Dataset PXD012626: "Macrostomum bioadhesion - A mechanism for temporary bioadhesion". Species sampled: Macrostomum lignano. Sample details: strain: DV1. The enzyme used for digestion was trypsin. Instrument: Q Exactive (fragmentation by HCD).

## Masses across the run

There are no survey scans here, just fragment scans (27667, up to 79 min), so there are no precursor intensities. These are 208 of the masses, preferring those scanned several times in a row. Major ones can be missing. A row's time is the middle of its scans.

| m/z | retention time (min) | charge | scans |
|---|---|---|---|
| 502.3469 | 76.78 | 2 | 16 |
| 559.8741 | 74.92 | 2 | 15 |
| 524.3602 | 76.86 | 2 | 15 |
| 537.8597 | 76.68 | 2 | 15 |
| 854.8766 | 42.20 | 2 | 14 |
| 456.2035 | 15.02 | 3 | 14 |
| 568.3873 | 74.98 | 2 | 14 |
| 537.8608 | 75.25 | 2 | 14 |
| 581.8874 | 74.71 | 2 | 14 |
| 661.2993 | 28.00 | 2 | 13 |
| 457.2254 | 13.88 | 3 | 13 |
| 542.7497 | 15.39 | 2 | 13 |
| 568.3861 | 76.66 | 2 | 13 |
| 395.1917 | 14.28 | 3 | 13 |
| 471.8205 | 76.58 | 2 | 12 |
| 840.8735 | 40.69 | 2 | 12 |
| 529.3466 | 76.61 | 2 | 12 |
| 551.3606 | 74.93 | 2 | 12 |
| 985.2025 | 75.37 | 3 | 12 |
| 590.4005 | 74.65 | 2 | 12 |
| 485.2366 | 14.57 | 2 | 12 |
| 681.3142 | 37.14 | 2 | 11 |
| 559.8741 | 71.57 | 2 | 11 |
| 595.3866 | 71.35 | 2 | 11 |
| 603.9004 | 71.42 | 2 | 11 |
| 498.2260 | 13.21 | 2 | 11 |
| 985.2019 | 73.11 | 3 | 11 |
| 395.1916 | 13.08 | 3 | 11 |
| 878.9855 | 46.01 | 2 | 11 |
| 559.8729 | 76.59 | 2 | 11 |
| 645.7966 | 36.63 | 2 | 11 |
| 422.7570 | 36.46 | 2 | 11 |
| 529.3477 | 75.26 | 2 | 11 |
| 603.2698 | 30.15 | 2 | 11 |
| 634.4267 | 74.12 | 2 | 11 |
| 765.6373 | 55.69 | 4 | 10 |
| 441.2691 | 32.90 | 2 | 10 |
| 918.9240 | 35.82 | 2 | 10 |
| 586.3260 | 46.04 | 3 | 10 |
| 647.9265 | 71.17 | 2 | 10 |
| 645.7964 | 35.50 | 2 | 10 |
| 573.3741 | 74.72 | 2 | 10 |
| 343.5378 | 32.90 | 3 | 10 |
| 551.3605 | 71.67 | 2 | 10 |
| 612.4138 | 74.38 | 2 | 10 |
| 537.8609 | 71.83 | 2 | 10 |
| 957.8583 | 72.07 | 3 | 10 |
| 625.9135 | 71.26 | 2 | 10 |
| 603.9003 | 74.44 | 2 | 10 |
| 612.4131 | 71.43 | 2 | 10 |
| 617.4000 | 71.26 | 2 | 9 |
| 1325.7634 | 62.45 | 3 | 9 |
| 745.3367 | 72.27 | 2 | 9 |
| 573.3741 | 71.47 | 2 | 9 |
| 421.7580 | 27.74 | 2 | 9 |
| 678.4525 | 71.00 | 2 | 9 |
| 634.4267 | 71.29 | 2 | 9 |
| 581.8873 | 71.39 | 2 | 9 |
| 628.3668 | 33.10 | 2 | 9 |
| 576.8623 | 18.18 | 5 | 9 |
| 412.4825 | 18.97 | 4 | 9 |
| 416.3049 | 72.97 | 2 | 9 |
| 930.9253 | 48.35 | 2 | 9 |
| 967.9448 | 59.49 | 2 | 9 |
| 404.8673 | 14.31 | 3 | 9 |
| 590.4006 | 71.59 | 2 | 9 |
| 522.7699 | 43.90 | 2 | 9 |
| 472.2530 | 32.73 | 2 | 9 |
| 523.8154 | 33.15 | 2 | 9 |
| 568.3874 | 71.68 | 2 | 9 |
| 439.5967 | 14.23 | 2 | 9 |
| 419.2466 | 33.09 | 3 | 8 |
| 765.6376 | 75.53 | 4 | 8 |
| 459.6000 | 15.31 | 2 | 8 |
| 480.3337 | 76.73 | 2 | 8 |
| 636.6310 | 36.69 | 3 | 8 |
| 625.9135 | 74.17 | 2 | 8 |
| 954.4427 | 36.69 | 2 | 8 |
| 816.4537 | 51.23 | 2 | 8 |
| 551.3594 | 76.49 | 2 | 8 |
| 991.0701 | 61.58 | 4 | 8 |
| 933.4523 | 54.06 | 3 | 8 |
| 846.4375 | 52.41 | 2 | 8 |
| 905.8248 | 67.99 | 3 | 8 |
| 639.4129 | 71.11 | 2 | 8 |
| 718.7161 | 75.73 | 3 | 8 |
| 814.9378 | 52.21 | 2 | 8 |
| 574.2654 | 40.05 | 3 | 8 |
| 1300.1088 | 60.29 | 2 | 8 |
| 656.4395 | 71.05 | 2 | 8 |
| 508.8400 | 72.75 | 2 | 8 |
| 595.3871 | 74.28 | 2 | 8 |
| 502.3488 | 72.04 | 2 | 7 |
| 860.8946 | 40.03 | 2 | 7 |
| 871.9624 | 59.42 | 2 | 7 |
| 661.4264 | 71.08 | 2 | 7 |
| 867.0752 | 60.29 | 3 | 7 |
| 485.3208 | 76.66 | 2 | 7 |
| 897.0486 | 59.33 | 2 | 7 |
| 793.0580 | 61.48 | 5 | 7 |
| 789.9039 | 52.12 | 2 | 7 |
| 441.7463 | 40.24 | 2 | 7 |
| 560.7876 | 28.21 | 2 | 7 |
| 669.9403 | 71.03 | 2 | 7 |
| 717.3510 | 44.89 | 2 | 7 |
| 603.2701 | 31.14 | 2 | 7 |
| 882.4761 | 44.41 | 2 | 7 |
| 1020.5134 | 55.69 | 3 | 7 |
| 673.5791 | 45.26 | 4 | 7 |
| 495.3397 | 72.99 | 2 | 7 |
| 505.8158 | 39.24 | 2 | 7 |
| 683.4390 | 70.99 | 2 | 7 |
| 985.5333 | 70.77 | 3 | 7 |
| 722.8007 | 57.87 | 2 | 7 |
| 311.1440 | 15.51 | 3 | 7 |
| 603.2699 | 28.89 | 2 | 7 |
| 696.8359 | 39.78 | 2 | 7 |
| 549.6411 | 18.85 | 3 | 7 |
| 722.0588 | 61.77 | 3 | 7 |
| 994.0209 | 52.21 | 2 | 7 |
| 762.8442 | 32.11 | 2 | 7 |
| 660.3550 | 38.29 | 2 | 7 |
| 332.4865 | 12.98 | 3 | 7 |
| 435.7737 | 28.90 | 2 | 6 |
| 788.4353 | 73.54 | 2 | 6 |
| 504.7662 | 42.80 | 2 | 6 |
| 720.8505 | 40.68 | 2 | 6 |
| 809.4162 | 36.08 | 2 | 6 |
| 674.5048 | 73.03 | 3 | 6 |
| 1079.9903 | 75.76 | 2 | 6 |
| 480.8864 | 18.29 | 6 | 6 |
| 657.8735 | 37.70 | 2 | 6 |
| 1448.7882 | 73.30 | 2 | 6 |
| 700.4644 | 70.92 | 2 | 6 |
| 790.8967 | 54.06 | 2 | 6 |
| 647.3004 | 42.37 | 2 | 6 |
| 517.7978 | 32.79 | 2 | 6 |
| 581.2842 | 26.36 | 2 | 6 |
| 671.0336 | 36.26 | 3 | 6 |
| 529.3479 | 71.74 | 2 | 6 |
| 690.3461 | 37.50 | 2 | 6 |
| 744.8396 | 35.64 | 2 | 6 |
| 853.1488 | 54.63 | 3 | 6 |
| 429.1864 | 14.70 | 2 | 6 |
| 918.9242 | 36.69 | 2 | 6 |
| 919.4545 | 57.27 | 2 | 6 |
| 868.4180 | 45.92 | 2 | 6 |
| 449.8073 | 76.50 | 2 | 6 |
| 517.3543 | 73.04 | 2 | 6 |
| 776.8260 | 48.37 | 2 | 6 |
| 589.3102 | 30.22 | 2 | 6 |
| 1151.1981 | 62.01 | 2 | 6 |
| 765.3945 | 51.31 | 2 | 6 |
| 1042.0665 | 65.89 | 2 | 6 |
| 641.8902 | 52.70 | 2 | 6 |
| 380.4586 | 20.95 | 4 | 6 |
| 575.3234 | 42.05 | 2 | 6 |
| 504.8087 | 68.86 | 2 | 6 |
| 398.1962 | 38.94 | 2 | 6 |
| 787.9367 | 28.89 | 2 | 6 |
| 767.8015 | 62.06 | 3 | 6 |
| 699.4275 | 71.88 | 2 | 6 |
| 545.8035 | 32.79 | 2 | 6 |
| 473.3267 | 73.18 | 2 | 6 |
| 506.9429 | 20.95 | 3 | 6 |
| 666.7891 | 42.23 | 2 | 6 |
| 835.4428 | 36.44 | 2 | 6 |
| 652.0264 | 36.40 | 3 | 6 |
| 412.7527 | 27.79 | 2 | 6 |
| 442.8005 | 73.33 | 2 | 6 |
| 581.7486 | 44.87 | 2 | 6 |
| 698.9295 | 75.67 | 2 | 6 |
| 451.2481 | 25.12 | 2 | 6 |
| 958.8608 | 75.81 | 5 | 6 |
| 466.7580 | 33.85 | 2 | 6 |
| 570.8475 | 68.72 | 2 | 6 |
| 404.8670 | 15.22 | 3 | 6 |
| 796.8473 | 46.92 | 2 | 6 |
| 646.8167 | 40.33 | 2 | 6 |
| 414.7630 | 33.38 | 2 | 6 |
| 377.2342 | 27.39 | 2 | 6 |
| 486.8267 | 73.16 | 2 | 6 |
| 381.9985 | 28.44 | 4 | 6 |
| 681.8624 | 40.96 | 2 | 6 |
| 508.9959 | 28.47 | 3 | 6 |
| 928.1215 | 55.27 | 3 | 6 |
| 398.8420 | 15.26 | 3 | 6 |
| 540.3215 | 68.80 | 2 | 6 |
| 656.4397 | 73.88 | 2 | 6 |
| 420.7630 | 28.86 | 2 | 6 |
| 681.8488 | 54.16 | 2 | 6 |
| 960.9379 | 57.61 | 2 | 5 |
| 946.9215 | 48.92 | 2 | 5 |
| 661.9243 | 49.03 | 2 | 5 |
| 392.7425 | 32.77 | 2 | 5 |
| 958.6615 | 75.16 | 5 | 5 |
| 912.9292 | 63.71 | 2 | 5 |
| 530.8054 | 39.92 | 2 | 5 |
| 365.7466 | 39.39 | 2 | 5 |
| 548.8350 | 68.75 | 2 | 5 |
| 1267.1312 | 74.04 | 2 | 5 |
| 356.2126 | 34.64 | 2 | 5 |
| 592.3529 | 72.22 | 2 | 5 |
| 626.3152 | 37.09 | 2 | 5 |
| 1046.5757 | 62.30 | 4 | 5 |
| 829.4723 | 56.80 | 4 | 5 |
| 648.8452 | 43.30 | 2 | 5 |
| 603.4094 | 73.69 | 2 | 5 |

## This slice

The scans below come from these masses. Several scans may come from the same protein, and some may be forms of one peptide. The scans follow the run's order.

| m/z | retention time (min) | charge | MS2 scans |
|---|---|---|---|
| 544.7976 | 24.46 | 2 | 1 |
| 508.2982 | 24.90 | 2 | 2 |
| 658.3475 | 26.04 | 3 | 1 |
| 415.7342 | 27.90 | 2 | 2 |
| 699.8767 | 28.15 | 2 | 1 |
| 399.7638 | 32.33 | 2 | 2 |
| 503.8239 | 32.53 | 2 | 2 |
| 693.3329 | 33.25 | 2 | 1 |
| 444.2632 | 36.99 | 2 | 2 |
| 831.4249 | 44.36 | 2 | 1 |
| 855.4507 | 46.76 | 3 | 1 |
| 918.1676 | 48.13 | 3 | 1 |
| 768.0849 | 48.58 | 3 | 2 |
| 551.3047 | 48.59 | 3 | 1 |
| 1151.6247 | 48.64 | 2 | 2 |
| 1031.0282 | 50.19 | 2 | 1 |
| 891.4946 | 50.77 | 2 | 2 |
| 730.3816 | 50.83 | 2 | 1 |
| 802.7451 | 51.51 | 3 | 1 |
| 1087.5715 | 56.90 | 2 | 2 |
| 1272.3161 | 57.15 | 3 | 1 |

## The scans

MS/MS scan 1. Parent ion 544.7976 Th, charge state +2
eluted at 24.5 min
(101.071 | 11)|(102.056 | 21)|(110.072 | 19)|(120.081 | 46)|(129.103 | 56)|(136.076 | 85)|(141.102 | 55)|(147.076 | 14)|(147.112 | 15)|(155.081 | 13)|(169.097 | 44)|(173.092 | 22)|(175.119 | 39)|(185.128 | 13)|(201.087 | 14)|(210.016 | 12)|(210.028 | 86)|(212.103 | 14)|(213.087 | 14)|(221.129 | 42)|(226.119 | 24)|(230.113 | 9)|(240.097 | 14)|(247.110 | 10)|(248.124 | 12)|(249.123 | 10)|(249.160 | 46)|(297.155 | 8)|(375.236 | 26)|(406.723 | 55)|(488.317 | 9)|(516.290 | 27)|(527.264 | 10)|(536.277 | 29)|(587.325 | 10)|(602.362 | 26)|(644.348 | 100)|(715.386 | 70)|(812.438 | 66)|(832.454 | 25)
Proposed peptide: LYPAGAGQVGR
Confidence: very strong, 99%
Peaks accounted for:
644.348  y7+
136.076  Imm-Y
715.386  y8+
812.438  y9+
141.102  int. PA-CO
406.723  y9++
249.160  a2+
169.097  int. PA
175.119  y1+
516.290  y5+
226.119  int. PAG
101.071  Imm-Q
587.325  y6+
297.155  int. PAGA

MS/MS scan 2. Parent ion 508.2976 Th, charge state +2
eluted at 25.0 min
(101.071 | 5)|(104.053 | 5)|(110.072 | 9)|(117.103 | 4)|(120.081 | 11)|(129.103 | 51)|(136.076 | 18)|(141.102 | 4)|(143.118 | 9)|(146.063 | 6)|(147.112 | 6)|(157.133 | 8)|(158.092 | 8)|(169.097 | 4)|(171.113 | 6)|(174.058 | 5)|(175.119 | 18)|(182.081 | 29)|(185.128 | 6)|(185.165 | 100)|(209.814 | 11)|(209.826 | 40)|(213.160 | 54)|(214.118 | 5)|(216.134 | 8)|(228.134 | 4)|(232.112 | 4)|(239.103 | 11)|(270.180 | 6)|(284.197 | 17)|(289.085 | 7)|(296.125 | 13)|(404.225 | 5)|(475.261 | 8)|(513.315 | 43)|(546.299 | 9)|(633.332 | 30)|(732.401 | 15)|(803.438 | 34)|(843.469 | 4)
Proposed peptide: VLAVSAASAAR
Confidence: very strong, 99%
Peaks accounted for:
185.165  a2+
213.160  b2+
803.438  y9+
633.332  y7+
175.119  y1+
284.197  b3+
732.401  y8+
143.118  int. AV-CO
546.299  y6+
157.133  int. LA-CO
158.092  y1-NH3+
475.261  y5+
171.113  int. AV
185.128  int. LA
404.225  y4+

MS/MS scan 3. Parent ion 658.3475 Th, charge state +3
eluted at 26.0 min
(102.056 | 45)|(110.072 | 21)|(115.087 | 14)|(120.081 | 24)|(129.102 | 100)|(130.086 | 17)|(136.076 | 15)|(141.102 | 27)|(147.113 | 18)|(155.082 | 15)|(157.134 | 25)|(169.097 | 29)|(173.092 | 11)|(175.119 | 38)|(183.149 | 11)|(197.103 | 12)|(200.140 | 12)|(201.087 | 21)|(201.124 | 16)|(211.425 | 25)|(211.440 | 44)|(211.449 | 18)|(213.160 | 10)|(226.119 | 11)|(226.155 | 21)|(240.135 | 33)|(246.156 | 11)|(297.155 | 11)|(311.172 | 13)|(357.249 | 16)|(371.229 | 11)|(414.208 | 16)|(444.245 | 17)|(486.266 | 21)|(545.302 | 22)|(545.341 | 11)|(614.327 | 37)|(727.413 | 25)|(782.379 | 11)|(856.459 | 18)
Proposed peptide: TRVEQLEAENQELREK as its M+1 isotope
Confidence: moderate, 80%
Peaks accounted for:
129.102  y1-H2O+
102.056  Imm-E
614.327  b5+
727.413  b6+
486.266  b4+
147.113  y1+
856.459  b7+
130.086  y1-NH3+
545.341  y4+

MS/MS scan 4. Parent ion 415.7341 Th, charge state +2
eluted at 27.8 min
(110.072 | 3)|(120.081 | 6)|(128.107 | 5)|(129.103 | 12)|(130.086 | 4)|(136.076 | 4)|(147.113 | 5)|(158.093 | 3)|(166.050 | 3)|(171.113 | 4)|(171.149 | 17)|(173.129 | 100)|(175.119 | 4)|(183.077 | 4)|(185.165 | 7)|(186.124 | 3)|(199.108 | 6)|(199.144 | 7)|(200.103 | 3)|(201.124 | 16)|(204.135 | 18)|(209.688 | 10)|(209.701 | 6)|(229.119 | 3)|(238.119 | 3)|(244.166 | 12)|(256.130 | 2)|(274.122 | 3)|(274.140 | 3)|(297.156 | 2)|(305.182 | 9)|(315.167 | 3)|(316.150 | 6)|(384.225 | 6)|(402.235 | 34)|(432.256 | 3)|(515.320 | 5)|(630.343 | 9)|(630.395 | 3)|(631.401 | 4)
Proposed peptide: SLDLPTGK
Confidence: very strong, 99%
Peaks accounted for:
173.129  a2+
402.235  y4+
204.135  y2+
201.124  b2+
129.103  y1-H2O+
630.343  y6+
305.182  y3+
384.225  y4-H2O+
316.150  b3+
199.108  int. PT
147.113  y1+
515.320  y5+
130.086  y1-NH3+
171.113  int. PT-CO
186.124  y2-H2O+
238.119  int. PTG-H2O
229.119  int. LD
256.130  int. PTG

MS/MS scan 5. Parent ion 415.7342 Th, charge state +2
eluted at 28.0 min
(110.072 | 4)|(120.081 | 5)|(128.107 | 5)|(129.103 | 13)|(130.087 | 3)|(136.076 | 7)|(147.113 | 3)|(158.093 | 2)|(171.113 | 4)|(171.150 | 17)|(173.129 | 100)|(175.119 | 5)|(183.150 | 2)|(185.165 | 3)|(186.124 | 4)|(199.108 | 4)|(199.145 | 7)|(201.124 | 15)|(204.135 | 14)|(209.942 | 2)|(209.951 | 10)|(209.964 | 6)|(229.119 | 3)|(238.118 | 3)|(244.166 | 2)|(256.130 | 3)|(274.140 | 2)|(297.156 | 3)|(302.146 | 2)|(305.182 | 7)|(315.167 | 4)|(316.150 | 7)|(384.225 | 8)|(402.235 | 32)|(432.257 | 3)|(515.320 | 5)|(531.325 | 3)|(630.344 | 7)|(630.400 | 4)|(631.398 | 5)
Same precursor as scan 4 and at about the same time. Recurring here: scan 4's b2+, b3+, y1+, y2+, y3+, y4+, y5+ and y6+.
Proposed peptide: SLDLPTGK
Confidence: very strong, 99%
Peaks accounted for:
173.129  a2+
402.235  y4+
201.124  b2+
204.135  y2+
129.103  y1-H2O+
384.225  y4-H2O+
630.344  y6+
305.182  y3+
316.150  b3+
515.320  y5+
171.113  int. PT-CO
199.108  int. PT
186.124  y2-H2O+
147.113  y1+
229.119  int. LD
256.130  int. PTG
238.118  int. PTG-H2O
130.087  y1-NH3+

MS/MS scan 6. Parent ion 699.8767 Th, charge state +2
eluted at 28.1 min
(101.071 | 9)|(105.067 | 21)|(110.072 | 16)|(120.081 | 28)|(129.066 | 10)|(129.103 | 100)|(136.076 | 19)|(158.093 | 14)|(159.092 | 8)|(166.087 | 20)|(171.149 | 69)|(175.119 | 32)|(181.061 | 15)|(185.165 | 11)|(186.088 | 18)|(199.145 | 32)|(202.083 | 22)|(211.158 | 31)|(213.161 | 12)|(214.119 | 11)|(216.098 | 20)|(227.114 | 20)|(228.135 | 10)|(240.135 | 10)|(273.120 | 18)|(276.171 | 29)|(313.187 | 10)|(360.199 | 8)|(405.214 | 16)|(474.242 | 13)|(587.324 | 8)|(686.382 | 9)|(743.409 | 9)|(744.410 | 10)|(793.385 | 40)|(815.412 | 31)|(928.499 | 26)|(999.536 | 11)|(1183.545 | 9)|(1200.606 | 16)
Proposed peptide: VVNSALNNLNNAR
Confidence: very strong, 99%
Peaks accounted for:
171.149  a2+
199.145  b2+
175.119  y1+
815.412  y7+
928.499  y8+
273.120  int. NSA
1200.606  y11+
158.093  y1-NH3+
474.242  y4+
999.536  y9+
313.187  b3+
587.324  y5+
360.199  y3+

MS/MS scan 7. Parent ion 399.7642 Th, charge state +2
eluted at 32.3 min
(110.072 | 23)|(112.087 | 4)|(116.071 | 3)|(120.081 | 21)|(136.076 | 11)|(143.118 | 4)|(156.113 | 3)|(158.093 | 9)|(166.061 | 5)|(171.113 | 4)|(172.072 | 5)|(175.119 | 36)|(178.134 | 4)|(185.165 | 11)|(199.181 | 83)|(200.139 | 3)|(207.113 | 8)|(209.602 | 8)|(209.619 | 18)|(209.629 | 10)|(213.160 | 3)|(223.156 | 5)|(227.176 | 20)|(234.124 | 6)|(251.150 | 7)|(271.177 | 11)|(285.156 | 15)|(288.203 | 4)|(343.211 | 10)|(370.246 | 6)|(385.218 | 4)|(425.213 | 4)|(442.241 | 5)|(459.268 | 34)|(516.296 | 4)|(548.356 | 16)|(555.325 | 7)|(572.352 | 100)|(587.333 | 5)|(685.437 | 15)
Proposed peptide: IIIGNLR
Confidence: strong, 90%
Peaks accounted for:
572.352  y5+
199.181  a2+
175.119  y1+
459.268  y4+
227.176  b2+
285.156  int. IGN
685.437  y6+
271.177  y2-NH3+
158.093  y1-NH3+
555.325  y5-NH3+
172.072  int. GN
442.241  y4-NH3+
288.203  y2+
171.113  int. IG
143.118  int. IG-CO
112.087  Imm-R-NH3
385.218  y3-NH3+

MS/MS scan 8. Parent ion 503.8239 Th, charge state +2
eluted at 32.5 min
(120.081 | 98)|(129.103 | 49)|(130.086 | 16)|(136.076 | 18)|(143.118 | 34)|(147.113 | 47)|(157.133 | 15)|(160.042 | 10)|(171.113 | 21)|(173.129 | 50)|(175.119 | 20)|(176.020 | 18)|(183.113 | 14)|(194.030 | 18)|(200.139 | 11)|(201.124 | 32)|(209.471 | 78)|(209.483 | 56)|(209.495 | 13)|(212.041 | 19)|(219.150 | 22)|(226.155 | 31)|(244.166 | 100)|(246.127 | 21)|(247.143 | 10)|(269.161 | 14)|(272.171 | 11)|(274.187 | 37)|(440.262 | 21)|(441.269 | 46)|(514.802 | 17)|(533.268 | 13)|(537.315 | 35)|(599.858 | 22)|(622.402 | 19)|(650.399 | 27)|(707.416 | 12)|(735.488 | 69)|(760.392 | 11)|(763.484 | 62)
Proposed peptide: [Acetyl]-AVARPLLPK
Confidence: very strong, 99%
Peaks accounted for:
244.166  y2+
735.488  a7+
763.484  b7+
129.103  y1-H2O+
147.113  y1+
537.315  b5+
226.155  y2-H2O+
650.399  b6+
440.262  b4+
622.402  a6+
130.086  y1-NH3+
269.161  b5++

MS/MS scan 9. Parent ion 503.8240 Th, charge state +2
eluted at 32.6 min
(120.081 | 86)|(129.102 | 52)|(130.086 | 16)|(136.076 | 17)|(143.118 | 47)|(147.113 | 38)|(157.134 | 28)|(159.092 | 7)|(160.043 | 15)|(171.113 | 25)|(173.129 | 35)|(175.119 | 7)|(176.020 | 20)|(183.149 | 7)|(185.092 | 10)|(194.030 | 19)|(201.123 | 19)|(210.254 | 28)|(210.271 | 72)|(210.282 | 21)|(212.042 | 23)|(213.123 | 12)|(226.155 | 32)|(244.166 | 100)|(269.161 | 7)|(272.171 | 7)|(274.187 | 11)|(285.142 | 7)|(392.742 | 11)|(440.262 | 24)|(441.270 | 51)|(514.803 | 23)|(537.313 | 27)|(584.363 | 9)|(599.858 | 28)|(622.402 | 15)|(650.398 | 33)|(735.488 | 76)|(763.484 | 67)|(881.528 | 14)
The same precursor as scan 8 and at about the same time. The peaks in common include that scan's b4+, b5+, b5++, b6+, b7+, y1+ and y2+.
Proposed peptide: [Acetyl]-AVARPLLPK
Confidence: very strong, 99%
Peaks accounted for:
244.166  y2+
735.488  a7+
763.484  b7+
129.102  y1-H2O+
147.113  y1+
650.398  b6+
226.155  y2-H2O+
537.313  b5+
440.262  b4+
130.086  y1-NH3+
622.402  a6+
213.123  b2+
269.161  b5++

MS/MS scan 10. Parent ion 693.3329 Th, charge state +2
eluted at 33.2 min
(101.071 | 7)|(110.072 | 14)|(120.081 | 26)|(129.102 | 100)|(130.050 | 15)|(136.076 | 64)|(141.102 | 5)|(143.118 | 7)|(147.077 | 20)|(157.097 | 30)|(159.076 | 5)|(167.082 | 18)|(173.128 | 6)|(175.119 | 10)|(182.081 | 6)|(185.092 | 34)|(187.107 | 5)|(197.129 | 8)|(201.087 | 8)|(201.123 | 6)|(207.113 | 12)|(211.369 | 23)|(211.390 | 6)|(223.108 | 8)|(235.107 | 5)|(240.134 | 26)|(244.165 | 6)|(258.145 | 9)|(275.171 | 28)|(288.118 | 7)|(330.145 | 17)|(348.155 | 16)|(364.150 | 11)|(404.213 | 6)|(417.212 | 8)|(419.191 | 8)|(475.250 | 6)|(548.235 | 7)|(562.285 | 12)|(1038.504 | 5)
Proposed peptide: no peptide assigned

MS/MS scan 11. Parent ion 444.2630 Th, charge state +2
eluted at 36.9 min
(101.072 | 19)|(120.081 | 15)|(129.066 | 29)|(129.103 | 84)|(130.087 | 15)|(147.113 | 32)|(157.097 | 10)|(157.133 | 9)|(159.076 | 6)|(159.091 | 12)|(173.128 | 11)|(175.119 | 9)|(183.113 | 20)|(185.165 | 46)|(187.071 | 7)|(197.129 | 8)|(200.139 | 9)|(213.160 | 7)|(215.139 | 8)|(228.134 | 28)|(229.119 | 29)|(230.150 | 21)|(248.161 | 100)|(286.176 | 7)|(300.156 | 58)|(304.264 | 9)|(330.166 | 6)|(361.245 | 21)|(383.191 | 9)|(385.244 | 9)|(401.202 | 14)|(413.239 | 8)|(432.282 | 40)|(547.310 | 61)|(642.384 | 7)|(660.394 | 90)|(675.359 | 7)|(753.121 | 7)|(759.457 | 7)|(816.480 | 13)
Proposed peptide: AGVLDALTK
Confidence: very strong, 99%
Peaks accounted for:
248.161  y2+
660.394  y6+
129.103  y1-H2O+
547.310  y5+
300.156  int. LDA
185.165  int. VL-CO
432.282  y4+
147.113  y1+
129.066  b2+
229.119  int. LD
228.134  b3+
361.245  y3+
230.150  y2-H2O+
101.072  a2+
130.087  y1-NH3+
401.202  int. DALT
816.480  y8+
157.097  int. GV
200.139  a3+
413.239  int. LDAL
197.129  int. LT-H2O
215.139  int. LT
187.071  int. DA
286.176  int. ALT
642.384  y6-H2O+
213.160  int. VL
759.457  y7+
159.076  int. DA-CO

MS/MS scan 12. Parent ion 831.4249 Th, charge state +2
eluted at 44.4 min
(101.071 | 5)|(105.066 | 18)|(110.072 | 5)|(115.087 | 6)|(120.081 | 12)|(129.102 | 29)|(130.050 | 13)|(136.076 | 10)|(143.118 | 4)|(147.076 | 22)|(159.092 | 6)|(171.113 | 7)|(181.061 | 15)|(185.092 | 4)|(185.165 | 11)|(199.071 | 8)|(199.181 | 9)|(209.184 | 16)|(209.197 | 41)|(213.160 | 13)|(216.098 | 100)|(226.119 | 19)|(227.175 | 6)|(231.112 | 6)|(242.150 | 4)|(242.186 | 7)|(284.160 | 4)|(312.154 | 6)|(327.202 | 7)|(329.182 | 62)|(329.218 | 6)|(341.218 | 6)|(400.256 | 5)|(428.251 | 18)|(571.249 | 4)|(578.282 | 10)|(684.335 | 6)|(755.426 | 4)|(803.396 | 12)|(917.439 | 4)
Proposed peptide: unassigned

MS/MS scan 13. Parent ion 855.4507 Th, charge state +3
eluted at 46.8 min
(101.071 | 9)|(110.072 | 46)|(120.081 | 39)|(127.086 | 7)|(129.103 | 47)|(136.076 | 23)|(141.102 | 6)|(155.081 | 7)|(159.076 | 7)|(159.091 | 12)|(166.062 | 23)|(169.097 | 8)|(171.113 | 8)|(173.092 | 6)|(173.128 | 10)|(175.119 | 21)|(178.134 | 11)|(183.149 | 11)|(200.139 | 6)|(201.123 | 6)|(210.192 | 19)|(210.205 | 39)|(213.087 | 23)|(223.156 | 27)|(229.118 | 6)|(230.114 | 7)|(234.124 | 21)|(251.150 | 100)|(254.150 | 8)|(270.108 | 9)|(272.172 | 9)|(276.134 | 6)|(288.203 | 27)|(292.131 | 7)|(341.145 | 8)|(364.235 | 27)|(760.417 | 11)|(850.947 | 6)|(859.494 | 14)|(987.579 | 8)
Proposed peptide: LHLGTAGPDAPDVEAMKVEITELR as its M+2 isotope
Confidence: strong, 90%
Peaks accounted for:
251.150  b2+
110.072  Imm-H
288.203  y2+
364.235  b3+
223.156  a2+
213.087  int. PD
175.119  y1+
859.494  y7+
760.417  y6+
270.108  int. GPD
169.097  int. AP
171.113  int. LG
987.579  y8+
341.145  int. AGPD
127.086  int. GP-CO
230.114  int. GTA
159.076  int. GT
155.081  int. GP
173.092  int. TA
850.947  y15++
141.102  int. AP-CO
229.118  int. VE
201.123  int. VE-CO

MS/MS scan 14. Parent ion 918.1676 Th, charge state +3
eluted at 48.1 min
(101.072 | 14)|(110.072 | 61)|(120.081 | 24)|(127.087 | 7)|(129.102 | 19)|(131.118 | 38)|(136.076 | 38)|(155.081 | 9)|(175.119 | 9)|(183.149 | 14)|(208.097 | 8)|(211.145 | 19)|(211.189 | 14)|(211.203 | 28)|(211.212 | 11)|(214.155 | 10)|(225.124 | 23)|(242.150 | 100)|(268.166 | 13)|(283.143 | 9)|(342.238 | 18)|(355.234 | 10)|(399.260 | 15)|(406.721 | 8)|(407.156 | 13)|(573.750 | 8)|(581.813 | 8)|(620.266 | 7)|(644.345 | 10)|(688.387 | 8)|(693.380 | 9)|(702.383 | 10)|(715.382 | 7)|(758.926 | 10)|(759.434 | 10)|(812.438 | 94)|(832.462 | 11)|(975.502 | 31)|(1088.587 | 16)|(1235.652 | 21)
Proposed peptide: LQLGPSDKVQLSHLFLYPAGAGQVGR as its M+1 isotope
Confidence: strong, 90%
Peaks accounted for:
242.150  b2+
812.438  y9+
110.072  Imm-H
136.076  Imm-Y
975.502  y10+
120.081  Imm-F
225.124  b2-NH3+
1235.652  y12+
1088.587  y11+
101.072  Imm-Q
268.166  int. LGP
832.462  b15++
759.434  b14++ 13C
644.345  y7+
702.383  b13++
355.234  b3+
214.155  a2+
758.926  b14++
693.380  b13-H2O++
155.081  int. GP
175.119  y1+
406.721  y9++
715.382  y8+
127.087  int. GP-CO

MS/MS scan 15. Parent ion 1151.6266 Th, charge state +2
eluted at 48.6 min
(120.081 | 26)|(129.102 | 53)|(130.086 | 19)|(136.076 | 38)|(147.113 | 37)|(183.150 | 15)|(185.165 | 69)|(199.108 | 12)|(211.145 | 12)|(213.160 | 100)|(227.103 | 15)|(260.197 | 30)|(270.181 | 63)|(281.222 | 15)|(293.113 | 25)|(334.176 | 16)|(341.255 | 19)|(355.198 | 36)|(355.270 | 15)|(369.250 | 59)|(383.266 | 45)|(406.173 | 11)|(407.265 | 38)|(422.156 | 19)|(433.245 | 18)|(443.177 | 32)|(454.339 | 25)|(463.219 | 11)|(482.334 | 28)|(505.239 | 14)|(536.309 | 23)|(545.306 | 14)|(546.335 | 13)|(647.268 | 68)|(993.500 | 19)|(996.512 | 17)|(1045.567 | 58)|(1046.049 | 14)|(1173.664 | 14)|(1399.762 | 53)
Proposed peptide: VLVGLYEEPEKPNNALEFLK
Confidence: strong, 90%
Peaks accounted for:
213.160  b2+
185.165  a2+
270.181  int. LVG
369.250  b4+
1045.567  y9+
1399.762  y12+
129.102  y1-H2O+
383.266  int. LVGL
407.265  y3+
136.076  Imm-Y
147.113  y1+
355.198  int. PEK
260.197  y2+
482.334  b5+
120.081  Imm-F
454.339  a5+
293.113  int. YE
536.309  y4+
341.255  a4+
130.086  y1-NH3+
422.156  int. YEE
433.245  int. VGLY
334.176  int. GLY
227.103  int. EP
1173.664  y10+
199.108  int. EP-CO
463.219  int. GLYE

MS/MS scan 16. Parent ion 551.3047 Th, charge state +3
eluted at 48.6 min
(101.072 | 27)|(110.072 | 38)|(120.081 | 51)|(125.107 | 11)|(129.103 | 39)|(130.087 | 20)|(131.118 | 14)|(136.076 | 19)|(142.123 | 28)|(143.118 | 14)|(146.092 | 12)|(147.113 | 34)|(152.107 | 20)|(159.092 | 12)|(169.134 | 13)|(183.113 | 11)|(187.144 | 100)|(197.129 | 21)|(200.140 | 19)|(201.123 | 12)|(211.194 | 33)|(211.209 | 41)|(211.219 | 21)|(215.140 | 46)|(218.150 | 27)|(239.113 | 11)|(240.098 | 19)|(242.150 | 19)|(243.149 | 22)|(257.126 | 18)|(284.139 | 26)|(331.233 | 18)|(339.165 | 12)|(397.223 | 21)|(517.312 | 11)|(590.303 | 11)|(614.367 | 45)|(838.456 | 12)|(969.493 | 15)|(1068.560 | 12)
Proposed peptide: LTIQQVMSHPWIAK
Confidence: very strong, 99%
Peaks accounted for:
187.144  a2+
215.140  b2+
614.367  y5+
129.103  y1-H2O+
110.072  Imm-H
147.113  y1+
218.150  y2+
101.072  Imm-Q
284.139  int. PW
197.129  b2-H2O+
397.223  int. PWI
130.087  y1-NH3+
242.150  int. IQ
200.140  y2-H2O+
257.126  int. QQ
331.233  y3+
969.493  y8+
201.123  y2-NH3+
159.092  Imm-W
1068.560  y9+
838.456  y7+
590.303  y10-NH3++
517.312  y4+

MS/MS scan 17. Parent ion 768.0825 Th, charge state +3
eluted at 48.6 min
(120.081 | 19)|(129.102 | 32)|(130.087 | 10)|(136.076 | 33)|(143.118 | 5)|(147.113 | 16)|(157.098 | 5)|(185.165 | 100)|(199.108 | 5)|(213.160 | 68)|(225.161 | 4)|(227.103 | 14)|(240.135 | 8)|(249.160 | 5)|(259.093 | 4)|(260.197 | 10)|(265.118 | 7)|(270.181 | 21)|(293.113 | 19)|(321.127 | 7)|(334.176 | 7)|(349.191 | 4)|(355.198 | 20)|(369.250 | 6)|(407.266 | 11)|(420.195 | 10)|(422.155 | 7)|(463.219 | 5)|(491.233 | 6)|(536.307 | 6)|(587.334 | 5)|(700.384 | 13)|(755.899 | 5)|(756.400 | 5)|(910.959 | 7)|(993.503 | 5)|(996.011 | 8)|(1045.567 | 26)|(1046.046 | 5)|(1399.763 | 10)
Same neutral mass as scan 15, at another charge and at about the same time. The peaks in common include scan 15's b2+, b4+, y1+, y2+, y3+, y4+, y9+ and y12+.
Proposed peptide: VLVGLYEEPEKPNNALEFLK
Confidence: very strong, 99%
Peaks accounted for:
185.165  a2+
213.160  b2+
136.076  Imm-Y
129.102  y1-H2O+
1045.567  y9+
270.181  int. LVG
355.198  int. PEK
120.081  Imm-F
293.113  int. YE
147.113  y1+
227.103  int. EP
700.384  y12++
407.266  y3+
260.197  y2+
1399.763  y12+
130.087  y1-NH3+
996.011  y17++
334.176  int. GLY
422.155  int. YEE
265.118  int. YE-CO
910.959  y15++
369.250  b4+
536.307  y4+
463.219  int. GLYE
756.400  y13-H2O++ 13C
587.334  y10++
199.108  int. EP-CO
157.098  int. VG
755.899  y13-H2O++
259.093  int. EE

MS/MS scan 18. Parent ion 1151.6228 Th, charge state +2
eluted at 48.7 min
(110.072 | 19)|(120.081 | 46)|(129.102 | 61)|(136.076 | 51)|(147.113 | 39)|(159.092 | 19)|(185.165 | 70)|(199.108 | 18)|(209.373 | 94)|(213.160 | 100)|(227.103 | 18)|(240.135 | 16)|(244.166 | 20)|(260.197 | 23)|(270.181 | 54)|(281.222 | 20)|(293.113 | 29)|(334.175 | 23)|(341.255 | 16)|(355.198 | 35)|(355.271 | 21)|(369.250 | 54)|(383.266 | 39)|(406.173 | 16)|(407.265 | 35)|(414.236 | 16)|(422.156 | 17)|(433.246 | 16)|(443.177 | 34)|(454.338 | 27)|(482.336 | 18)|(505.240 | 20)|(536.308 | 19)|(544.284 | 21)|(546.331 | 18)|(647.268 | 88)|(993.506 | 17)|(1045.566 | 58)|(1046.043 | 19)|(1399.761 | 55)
The same neutral mass as scan 17, in a different charge state and at about the same time. Recurring here: scan 17's b2+, b4+, y1+, y2+, y3+, y4+, y9+ and y12+.
Proposed peptide: VLVGLYEEPEKPNNALEFLK
Confidence: strong, 90%
Peaks accounted for:
213.160  b2+
185.165  a2+
129.102  y1-H2O+
1045.566  y9+
1399.761  y12+
369.250  b4+
270.181  int. LVG
136.076  Imm-Y
120.081  Imm-F
147.113  y1+
383.266  int. LVGL
355.198  int. PEK
407.265  y3+
293.113  int. YE
454.338  a5+
260.197  y2+
334.175  int. GLY
536.308  y4+
227.103  int. EP
199.108  int. EP-CO
482.336  b5+
422.156  int. YEE
433.246  int. VGLY
341.255  a4+

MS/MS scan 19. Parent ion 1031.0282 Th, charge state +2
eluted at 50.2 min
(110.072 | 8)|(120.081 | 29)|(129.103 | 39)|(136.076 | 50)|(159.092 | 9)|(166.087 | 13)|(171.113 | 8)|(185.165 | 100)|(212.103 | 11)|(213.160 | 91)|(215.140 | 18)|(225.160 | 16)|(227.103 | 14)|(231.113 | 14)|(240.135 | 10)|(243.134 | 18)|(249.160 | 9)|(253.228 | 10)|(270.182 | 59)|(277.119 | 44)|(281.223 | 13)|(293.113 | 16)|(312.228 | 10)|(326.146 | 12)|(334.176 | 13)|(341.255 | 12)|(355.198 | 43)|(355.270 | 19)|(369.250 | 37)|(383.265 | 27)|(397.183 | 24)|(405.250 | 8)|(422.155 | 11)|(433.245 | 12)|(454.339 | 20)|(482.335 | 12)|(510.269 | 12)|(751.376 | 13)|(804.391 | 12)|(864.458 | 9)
Compared with scan 17, this peptide measures about 241.18 Da lighter. The peaks in common include scan 17's b2+ and b4+. Moved by the same mass: that scan's y3+ to 166.087 (y1+ here), y9+ to 804.391 (y7+ here).
Proposed peptide: VLVGLYEEPEKPNNALEF
Confidence: moderate, 80%
Peaks accounted for:
185.165  a2+
213.160  b2+
270.182  int. LVG
136.076  Imm-Y
277.119  y2-H2O+
355.198  int. PEK
369.250  b4+
120.081  Imm-F
383.265  int. LVGL
397.183  int. PNNA
454.339  a5+
215.140  int. LE-CO
243.134  int. LE
293.113  int. YE
227.103  int. EP
334.176  int. GLY
166.087  y1+
510.269  int. PNNAL
433.245  int. VGLY
326.146  int. PNN
482.335  b5+
341.255  a4+
804.391  y7+
212.103  int. PN
422.155  int. YEE
312.228  b3+
171.113  int. GL

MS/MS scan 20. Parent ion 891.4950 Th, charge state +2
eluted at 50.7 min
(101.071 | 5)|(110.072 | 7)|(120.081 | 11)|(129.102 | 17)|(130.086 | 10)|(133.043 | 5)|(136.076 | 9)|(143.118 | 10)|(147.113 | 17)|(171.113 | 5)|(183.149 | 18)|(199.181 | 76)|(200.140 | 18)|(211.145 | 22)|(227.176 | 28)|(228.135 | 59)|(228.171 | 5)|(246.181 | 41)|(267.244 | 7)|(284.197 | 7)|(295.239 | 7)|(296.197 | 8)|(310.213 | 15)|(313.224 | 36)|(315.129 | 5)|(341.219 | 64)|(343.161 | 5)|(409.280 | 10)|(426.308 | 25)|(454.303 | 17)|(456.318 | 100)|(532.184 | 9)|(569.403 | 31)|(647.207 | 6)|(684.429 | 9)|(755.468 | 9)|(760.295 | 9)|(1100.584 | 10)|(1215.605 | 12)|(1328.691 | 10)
Proposed peptide: LIGGILDGC[Carbamidomethyl]QADLPIVK
Confidence: very strong, 99%
Peaks accounted for:
456.318  y4+
199.181  a2+
341.219  b4+
228.135  int. IGG
246.181  y2+
313.224  a4+
569.403  y5+
227.176  b2+
426.308  a5+
211.145  int. LP
183.149  int. LP-CO
129.102  y1-H2O+
147.113  y1+
454.303  b5+
310.213  int. PIV
1215.605  y11+
1328.691  y12+
1100.584  y10+
143.118  int. IG-CO
130.086  y1-NH3+
755.468  y7+
684.429  y6+
284.197  b3+
171.113  int. IG
315.129  int. QAD
101.071  Imm-Q
133.043  Imm-C(cam)
228.171  y2-H2O+

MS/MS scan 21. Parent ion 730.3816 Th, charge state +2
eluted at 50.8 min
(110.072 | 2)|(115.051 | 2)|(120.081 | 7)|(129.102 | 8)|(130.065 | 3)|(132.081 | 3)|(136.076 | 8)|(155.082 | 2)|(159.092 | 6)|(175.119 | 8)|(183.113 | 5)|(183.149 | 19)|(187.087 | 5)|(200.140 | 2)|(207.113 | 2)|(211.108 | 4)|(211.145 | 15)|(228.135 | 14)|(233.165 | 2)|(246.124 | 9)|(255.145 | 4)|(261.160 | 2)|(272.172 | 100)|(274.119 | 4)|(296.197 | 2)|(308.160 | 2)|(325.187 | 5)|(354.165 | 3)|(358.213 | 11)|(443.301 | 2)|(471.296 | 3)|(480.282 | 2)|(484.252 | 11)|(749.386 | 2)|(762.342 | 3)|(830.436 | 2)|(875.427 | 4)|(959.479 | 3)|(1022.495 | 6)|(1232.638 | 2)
Proposed peptide: LNPLFLYDPDPR
Confidence: very strong, 99%
Peaks accounted for:
272.172  y2+
183.149  int. PL-CO
211.145  int. PL
228.135  b2+
484.252  y4+
358.213  int. PLF
175.119  y1+
136.076  Imm-Y
120.081  Imm-F
1022.495  y8+
325.187  b3+
255.145  y2-NH3+
875.427  y7+
211.108  b2-NH3+
471.296  int. PLFL
762.342  y6+
959.479  b8-NH3+
261.160  int. LF
233.165  int. LF-CO
200.140  a2+
308.160  b3-NH3+
1232.638  y10+
749.386  int. PLFLYD

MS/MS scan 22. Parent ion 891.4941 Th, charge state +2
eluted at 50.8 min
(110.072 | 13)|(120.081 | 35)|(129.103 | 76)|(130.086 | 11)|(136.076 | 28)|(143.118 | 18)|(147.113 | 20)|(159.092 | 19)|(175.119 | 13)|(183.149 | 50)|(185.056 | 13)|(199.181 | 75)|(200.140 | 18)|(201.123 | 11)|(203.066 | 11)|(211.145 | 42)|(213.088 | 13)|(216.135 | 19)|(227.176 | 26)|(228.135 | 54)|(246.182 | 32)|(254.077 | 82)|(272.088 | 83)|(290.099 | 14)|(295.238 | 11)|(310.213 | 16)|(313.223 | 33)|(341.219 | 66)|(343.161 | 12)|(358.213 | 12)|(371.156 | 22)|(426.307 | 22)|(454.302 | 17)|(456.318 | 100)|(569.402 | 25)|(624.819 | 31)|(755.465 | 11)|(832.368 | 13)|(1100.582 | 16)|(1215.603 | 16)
The same precursor as scan 20 and at about the same time. The peaks in common include that scan's b5+, y1+, y2+, y4+, y5+, y7+, y10+ and y11+.
Proposed peptide: LIGGILDGC[Carbamidomethyl]QADLPIVK
Confidence: very strong, 99%
Peaks accounted for:
456.318  y4+
129.103  y1-H2O+
199.181  a2+
341.219  b4+
228.135  int. IGG
313.223  a4+
246.182  y2+
227.176  b2+
569.402  y5+
426.307  a5+
147.113  y1+
454.302  b5+
310.213  int. PIV
1215.603  y11+
1100.582  y10+
755.465  y7+
130.086  y1-NH3+

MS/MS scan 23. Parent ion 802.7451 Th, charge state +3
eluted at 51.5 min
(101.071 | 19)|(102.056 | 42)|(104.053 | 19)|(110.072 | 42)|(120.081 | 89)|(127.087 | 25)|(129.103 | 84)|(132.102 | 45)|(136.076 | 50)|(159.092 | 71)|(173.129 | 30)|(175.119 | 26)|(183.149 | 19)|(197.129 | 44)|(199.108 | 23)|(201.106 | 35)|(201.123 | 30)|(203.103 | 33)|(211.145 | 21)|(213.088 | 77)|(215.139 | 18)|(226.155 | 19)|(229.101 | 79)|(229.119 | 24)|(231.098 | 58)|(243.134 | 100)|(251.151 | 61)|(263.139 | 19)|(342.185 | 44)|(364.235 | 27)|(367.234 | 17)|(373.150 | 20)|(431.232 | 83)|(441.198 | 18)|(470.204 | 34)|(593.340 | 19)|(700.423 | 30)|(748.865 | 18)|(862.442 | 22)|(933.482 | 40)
Proposed peptide: LHLGTAGPDAPDVEAMKVEITEL
Confidence: strong, 90%
Peaks accounted for:
243.134  y2-H2O+
251.151  b2+
132.102  y1+
102.056  Imm-E
110.072  Imm-H
933.482  b10+
364.235  b3+
862.442  b9+
104.053  Imm-M
593.340  b6+
441.198  int. PDVE

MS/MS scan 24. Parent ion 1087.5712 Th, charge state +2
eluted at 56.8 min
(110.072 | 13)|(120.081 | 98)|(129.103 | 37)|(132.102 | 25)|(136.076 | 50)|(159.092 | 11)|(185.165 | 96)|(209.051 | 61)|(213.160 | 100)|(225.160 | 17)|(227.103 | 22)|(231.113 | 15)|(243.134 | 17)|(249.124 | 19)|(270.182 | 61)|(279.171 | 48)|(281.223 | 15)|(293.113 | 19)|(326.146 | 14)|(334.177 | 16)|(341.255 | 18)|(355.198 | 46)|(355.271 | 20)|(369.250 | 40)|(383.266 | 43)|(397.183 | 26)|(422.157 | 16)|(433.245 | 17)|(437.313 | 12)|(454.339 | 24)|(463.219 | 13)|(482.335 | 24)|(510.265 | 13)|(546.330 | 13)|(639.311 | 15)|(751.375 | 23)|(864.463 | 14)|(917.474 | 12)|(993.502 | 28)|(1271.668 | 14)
Compared with scan 17, this peptide measures about 128.10 Da lighter. The peaks in common include scan 17's b2+ and b4+. Moved by the same mass: scan 17's y2+ to 132.102 (y1+ here), y3+ to 279.171 (y2+ here), y9+ to 917.474 (y8+ here), y12+ to 1271.668 (y11+ here).
Proposed peptide: VLVGLYEEPEKPNNALEFL
Confidence: strong, 90%
Peaks accounted for:
213.160  b2+
120.081  Imm-F
185.165  a2+
270.182  int. LVG
136.076  Imm-Y
279.171  y2+
355.198  int. PEK
383.266  int. LVGL
369.250  b4+
397.183  int. PNNA
132.102  y1+
454.339  a5+
482.335  b5+
227.103  int. EP
293.113  int. YE
341.255  a4+
243.134  int. LE
433.245  int. VGLY
422.157  int. YEE
334.177  int. GLY
639.311  int. PNNALE
326.146  int. PNN
1271.668  y11+
510.265  int. PNNAL
463.219  int. GLYE
917.474  y8+

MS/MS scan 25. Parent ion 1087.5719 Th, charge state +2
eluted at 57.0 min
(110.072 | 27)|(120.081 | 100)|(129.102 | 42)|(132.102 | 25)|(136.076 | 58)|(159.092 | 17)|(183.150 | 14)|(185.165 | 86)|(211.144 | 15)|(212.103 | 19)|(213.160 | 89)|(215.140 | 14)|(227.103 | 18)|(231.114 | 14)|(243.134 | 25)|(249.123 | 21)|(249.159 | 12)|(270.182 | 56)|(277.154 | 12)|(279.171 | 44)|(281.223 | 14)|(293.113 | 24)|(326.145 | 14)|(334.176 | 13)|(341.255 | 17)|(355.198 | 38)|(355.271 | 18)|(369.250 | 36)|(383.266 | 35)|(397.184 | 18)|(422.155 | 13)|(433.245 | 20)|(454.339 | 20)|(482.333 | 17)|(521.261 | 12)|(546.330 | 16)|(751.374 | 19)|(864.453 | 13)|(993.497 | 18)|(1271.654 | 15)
The same precursor as scan 24 and at about the same time. Shared peaks include scan 24's b2+, b4+, b5+, y1+, y2+ and y11+.
Proposed peptide: VLVGLYEEPEKPNNALEFL
Confidence: strong, 85%
Peaks accounted for:
120.081  Imm-F
213.160  b2+
185.165  a2+
136.076  Imm-Y
270.182  int. LVG
279.171  y2+
355.198  int. PEK
369.250  b4+
383.266  int. LVGL
132.102  y1+
243.134  int. LE
293.113  int. YE
454.339  a5+
433.245  int. VGLY
212.103  int. PN
397.184  int. PNNA
227.103  int. EP
341.255  a4+
482.333  b5+
1271.654  y11+
326.145  int. PNN
215.140  int. LE-CO
422.155  int. YEE
334.176  int. GLY
249.159  int. LY-CO
277.154  int. LY

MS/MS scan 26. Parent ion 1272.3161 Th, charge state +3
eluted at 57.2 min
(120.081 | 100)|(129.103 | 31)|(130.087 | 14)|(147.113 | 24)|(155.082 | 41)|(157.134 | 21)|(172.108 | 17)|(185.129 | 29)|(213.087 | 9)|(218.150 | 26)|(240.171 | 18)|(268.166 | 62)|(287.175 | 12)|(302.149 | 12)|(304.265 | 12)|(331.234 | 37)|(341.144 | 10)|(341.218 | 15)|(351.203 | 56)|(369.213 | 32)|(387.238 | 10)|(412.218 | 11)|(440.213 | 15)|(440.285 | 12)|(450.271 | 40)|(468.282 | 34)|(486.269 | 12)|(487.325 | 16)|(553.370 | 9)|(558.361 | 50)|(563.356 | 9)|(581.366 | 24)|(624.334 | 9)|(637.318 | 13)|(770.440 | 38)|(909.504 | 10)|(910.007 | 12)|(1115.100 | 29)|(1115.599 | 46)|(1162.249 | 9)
Proposed peptide: LAFPGLTVIGEEDEDPNAEPLRPDELVQPDAGVLAK
Confidence: strong, 90%
Peaks accounted for:
120.081  Imm-F
268.166  int. PGL
558.361  y6+
1115.599  y21++ 13C
155.082  int. PG
770.440  y8+
331.234  y3+
468.282  int. PGLTV
369.213  int. PGLT
129.103  y1-H2O+
185.129  b2+
1115.100  y21++
218.150  y2+
581.366  int. PGLTVI
147.113  y1+
157.134  a2+
487.325  y5+
341.218  int. LVQ
440.213  int. VQPD
130.087  y1-NH3+
486.269  b5+
910.007  y17++ 13C
302.149  int. FPG
341.144  int. QPD
909.504  y17++
213.087  int. DP

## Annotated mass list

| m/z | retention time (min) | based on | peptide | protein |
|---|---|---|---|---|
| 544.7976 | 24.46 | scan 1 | LYPAGAGQVGR | Translocon-associated protein subunit alpha (A0A1I8IMW4) |
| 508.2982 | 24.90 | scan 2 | VLAVSAASAAR | 3'(2'),5'-bisphosphate nucleotidase 1 (A0A267F1X3) |
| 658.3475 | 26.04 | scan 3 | TRVEQLEAENQELREK as its M+1 isotope (uncertain) | a variant or close relative of c-Myc-binding protein (A0A267DXN0), if the peptide is right |
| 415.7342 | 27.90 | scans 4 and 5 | SLDLPTGK | Translocon-associated protein subunit alpha (A0A1I8IMW4) |
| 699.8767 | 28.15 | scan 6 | VVNSALNNLNNAR | Prominin (A0A267DF24) |
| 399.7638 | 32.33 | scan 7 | IIIGNLR | 3'(2'),5'-bisphosphate nucleotidase 1 (A0A267F1X3) |
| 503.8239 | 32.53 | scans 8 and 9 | [Acetyl]-AVARPLLPK | non-specific serine/threonine protein kinase (A0A1I8HAR4) |
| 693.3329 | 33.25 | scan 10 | unknown | - |
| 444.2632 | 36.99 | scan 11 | AGVLDALTK | c-Myc-binding protein (A0A267DXN0) |
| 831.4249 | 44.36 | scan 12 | unknown | - |
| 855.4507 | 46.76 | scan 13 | LHLGTAGPDAPDVEAMKVEITELR as its M+2 isotope | c-Myc-binding protein (A0A267DXN0) |
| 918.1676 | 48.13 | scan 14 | LQLGPSDKVQLSHLFLYPAGAGQVGR as its M+1 isotope | Translocon-associated protein subunit alpha (A0A1I8IMW4) |
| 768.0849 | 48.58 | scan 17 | VLVGLYEEPEKPNNALEFLK | c-Myc-binding protein (A0A267DXN0) |
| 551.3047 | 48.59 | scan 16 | LTIQQVMSHPWIAK | non-specific serine/threonine protein kinase (A0A1I8HAR4) |
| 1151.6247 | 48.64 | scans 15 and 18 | VLVGLYEEPEKPNNALEFLK | c-Myc-binding protein (A0A267DXN0) |
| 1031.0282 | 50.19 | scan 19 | VLVGLYEEPEKPNNALEF (uncertain) | c-Myc-binding protein (A0A267DXN0), if the peptide is right |
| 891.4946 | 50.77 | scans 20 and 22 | LIGGILDGC[Carbamidomethyl]QADLPIVK | Prominin (A0A267DF24) |
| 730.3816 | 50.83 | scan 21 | LNPLFLYDPDPR | G-protein coupled receptor 158 (A0A1I8I9E1) |
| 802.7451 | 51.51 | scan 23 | LHLGTAGPDAPDVEAMKVEITEL | c-Myc-binding protein (A0A267DXN0) |
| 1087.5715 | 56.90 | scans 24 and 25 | VLVGLYEEPEKPNNALEFL | c-Myc-binding protein (A0A267DXN0) |
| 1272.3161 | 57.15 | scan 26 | LAFPGLTVIGEEDEDPNAEPLRPDELVQPDAGVLAK | 3'(2'),5'-bisphosphate nucleotidase 1 (A0A267F1X3) |

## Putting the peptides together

- Scans 1, 4, 5 and 14: 3 peptides of Translocon-associated protein subunit alpha (A0A1I8IMW4). These scans cover residues 83-116 of its 430 residues.
- Scans 2, 7 and 26: 3 peptides of 3'(2'),5'-bisphosphate nucleotidase 1 (BOX15_Mlig013044g3, A0A267F1X3). These scans cover residues 24-34 and 69-111 of its 324 residues.
- Scans 6, 20 and 22: 2 peptides of Prominin (BOX15_Mlig033343g2, A0A267DF24). These scans cover residues 249-261 and 530-546 of its 866 residues.
- Scans 8, 9 and 16: 2 peptides of non-specific serine/threonine protein kinase (A0A1I8HAR4). These scans cover residues 2-10 and 269-282 of its 366 residues.
- Scans 11, 13, 15, 17, 18, 23, 24 and 25: 5 peptides of c-Myc-binding protein (BOX15_Mlig003992g1, A0A267DXN0). These scans cover residues 21-73 of its 103 residues. Scans 3 and 19 may belong here too.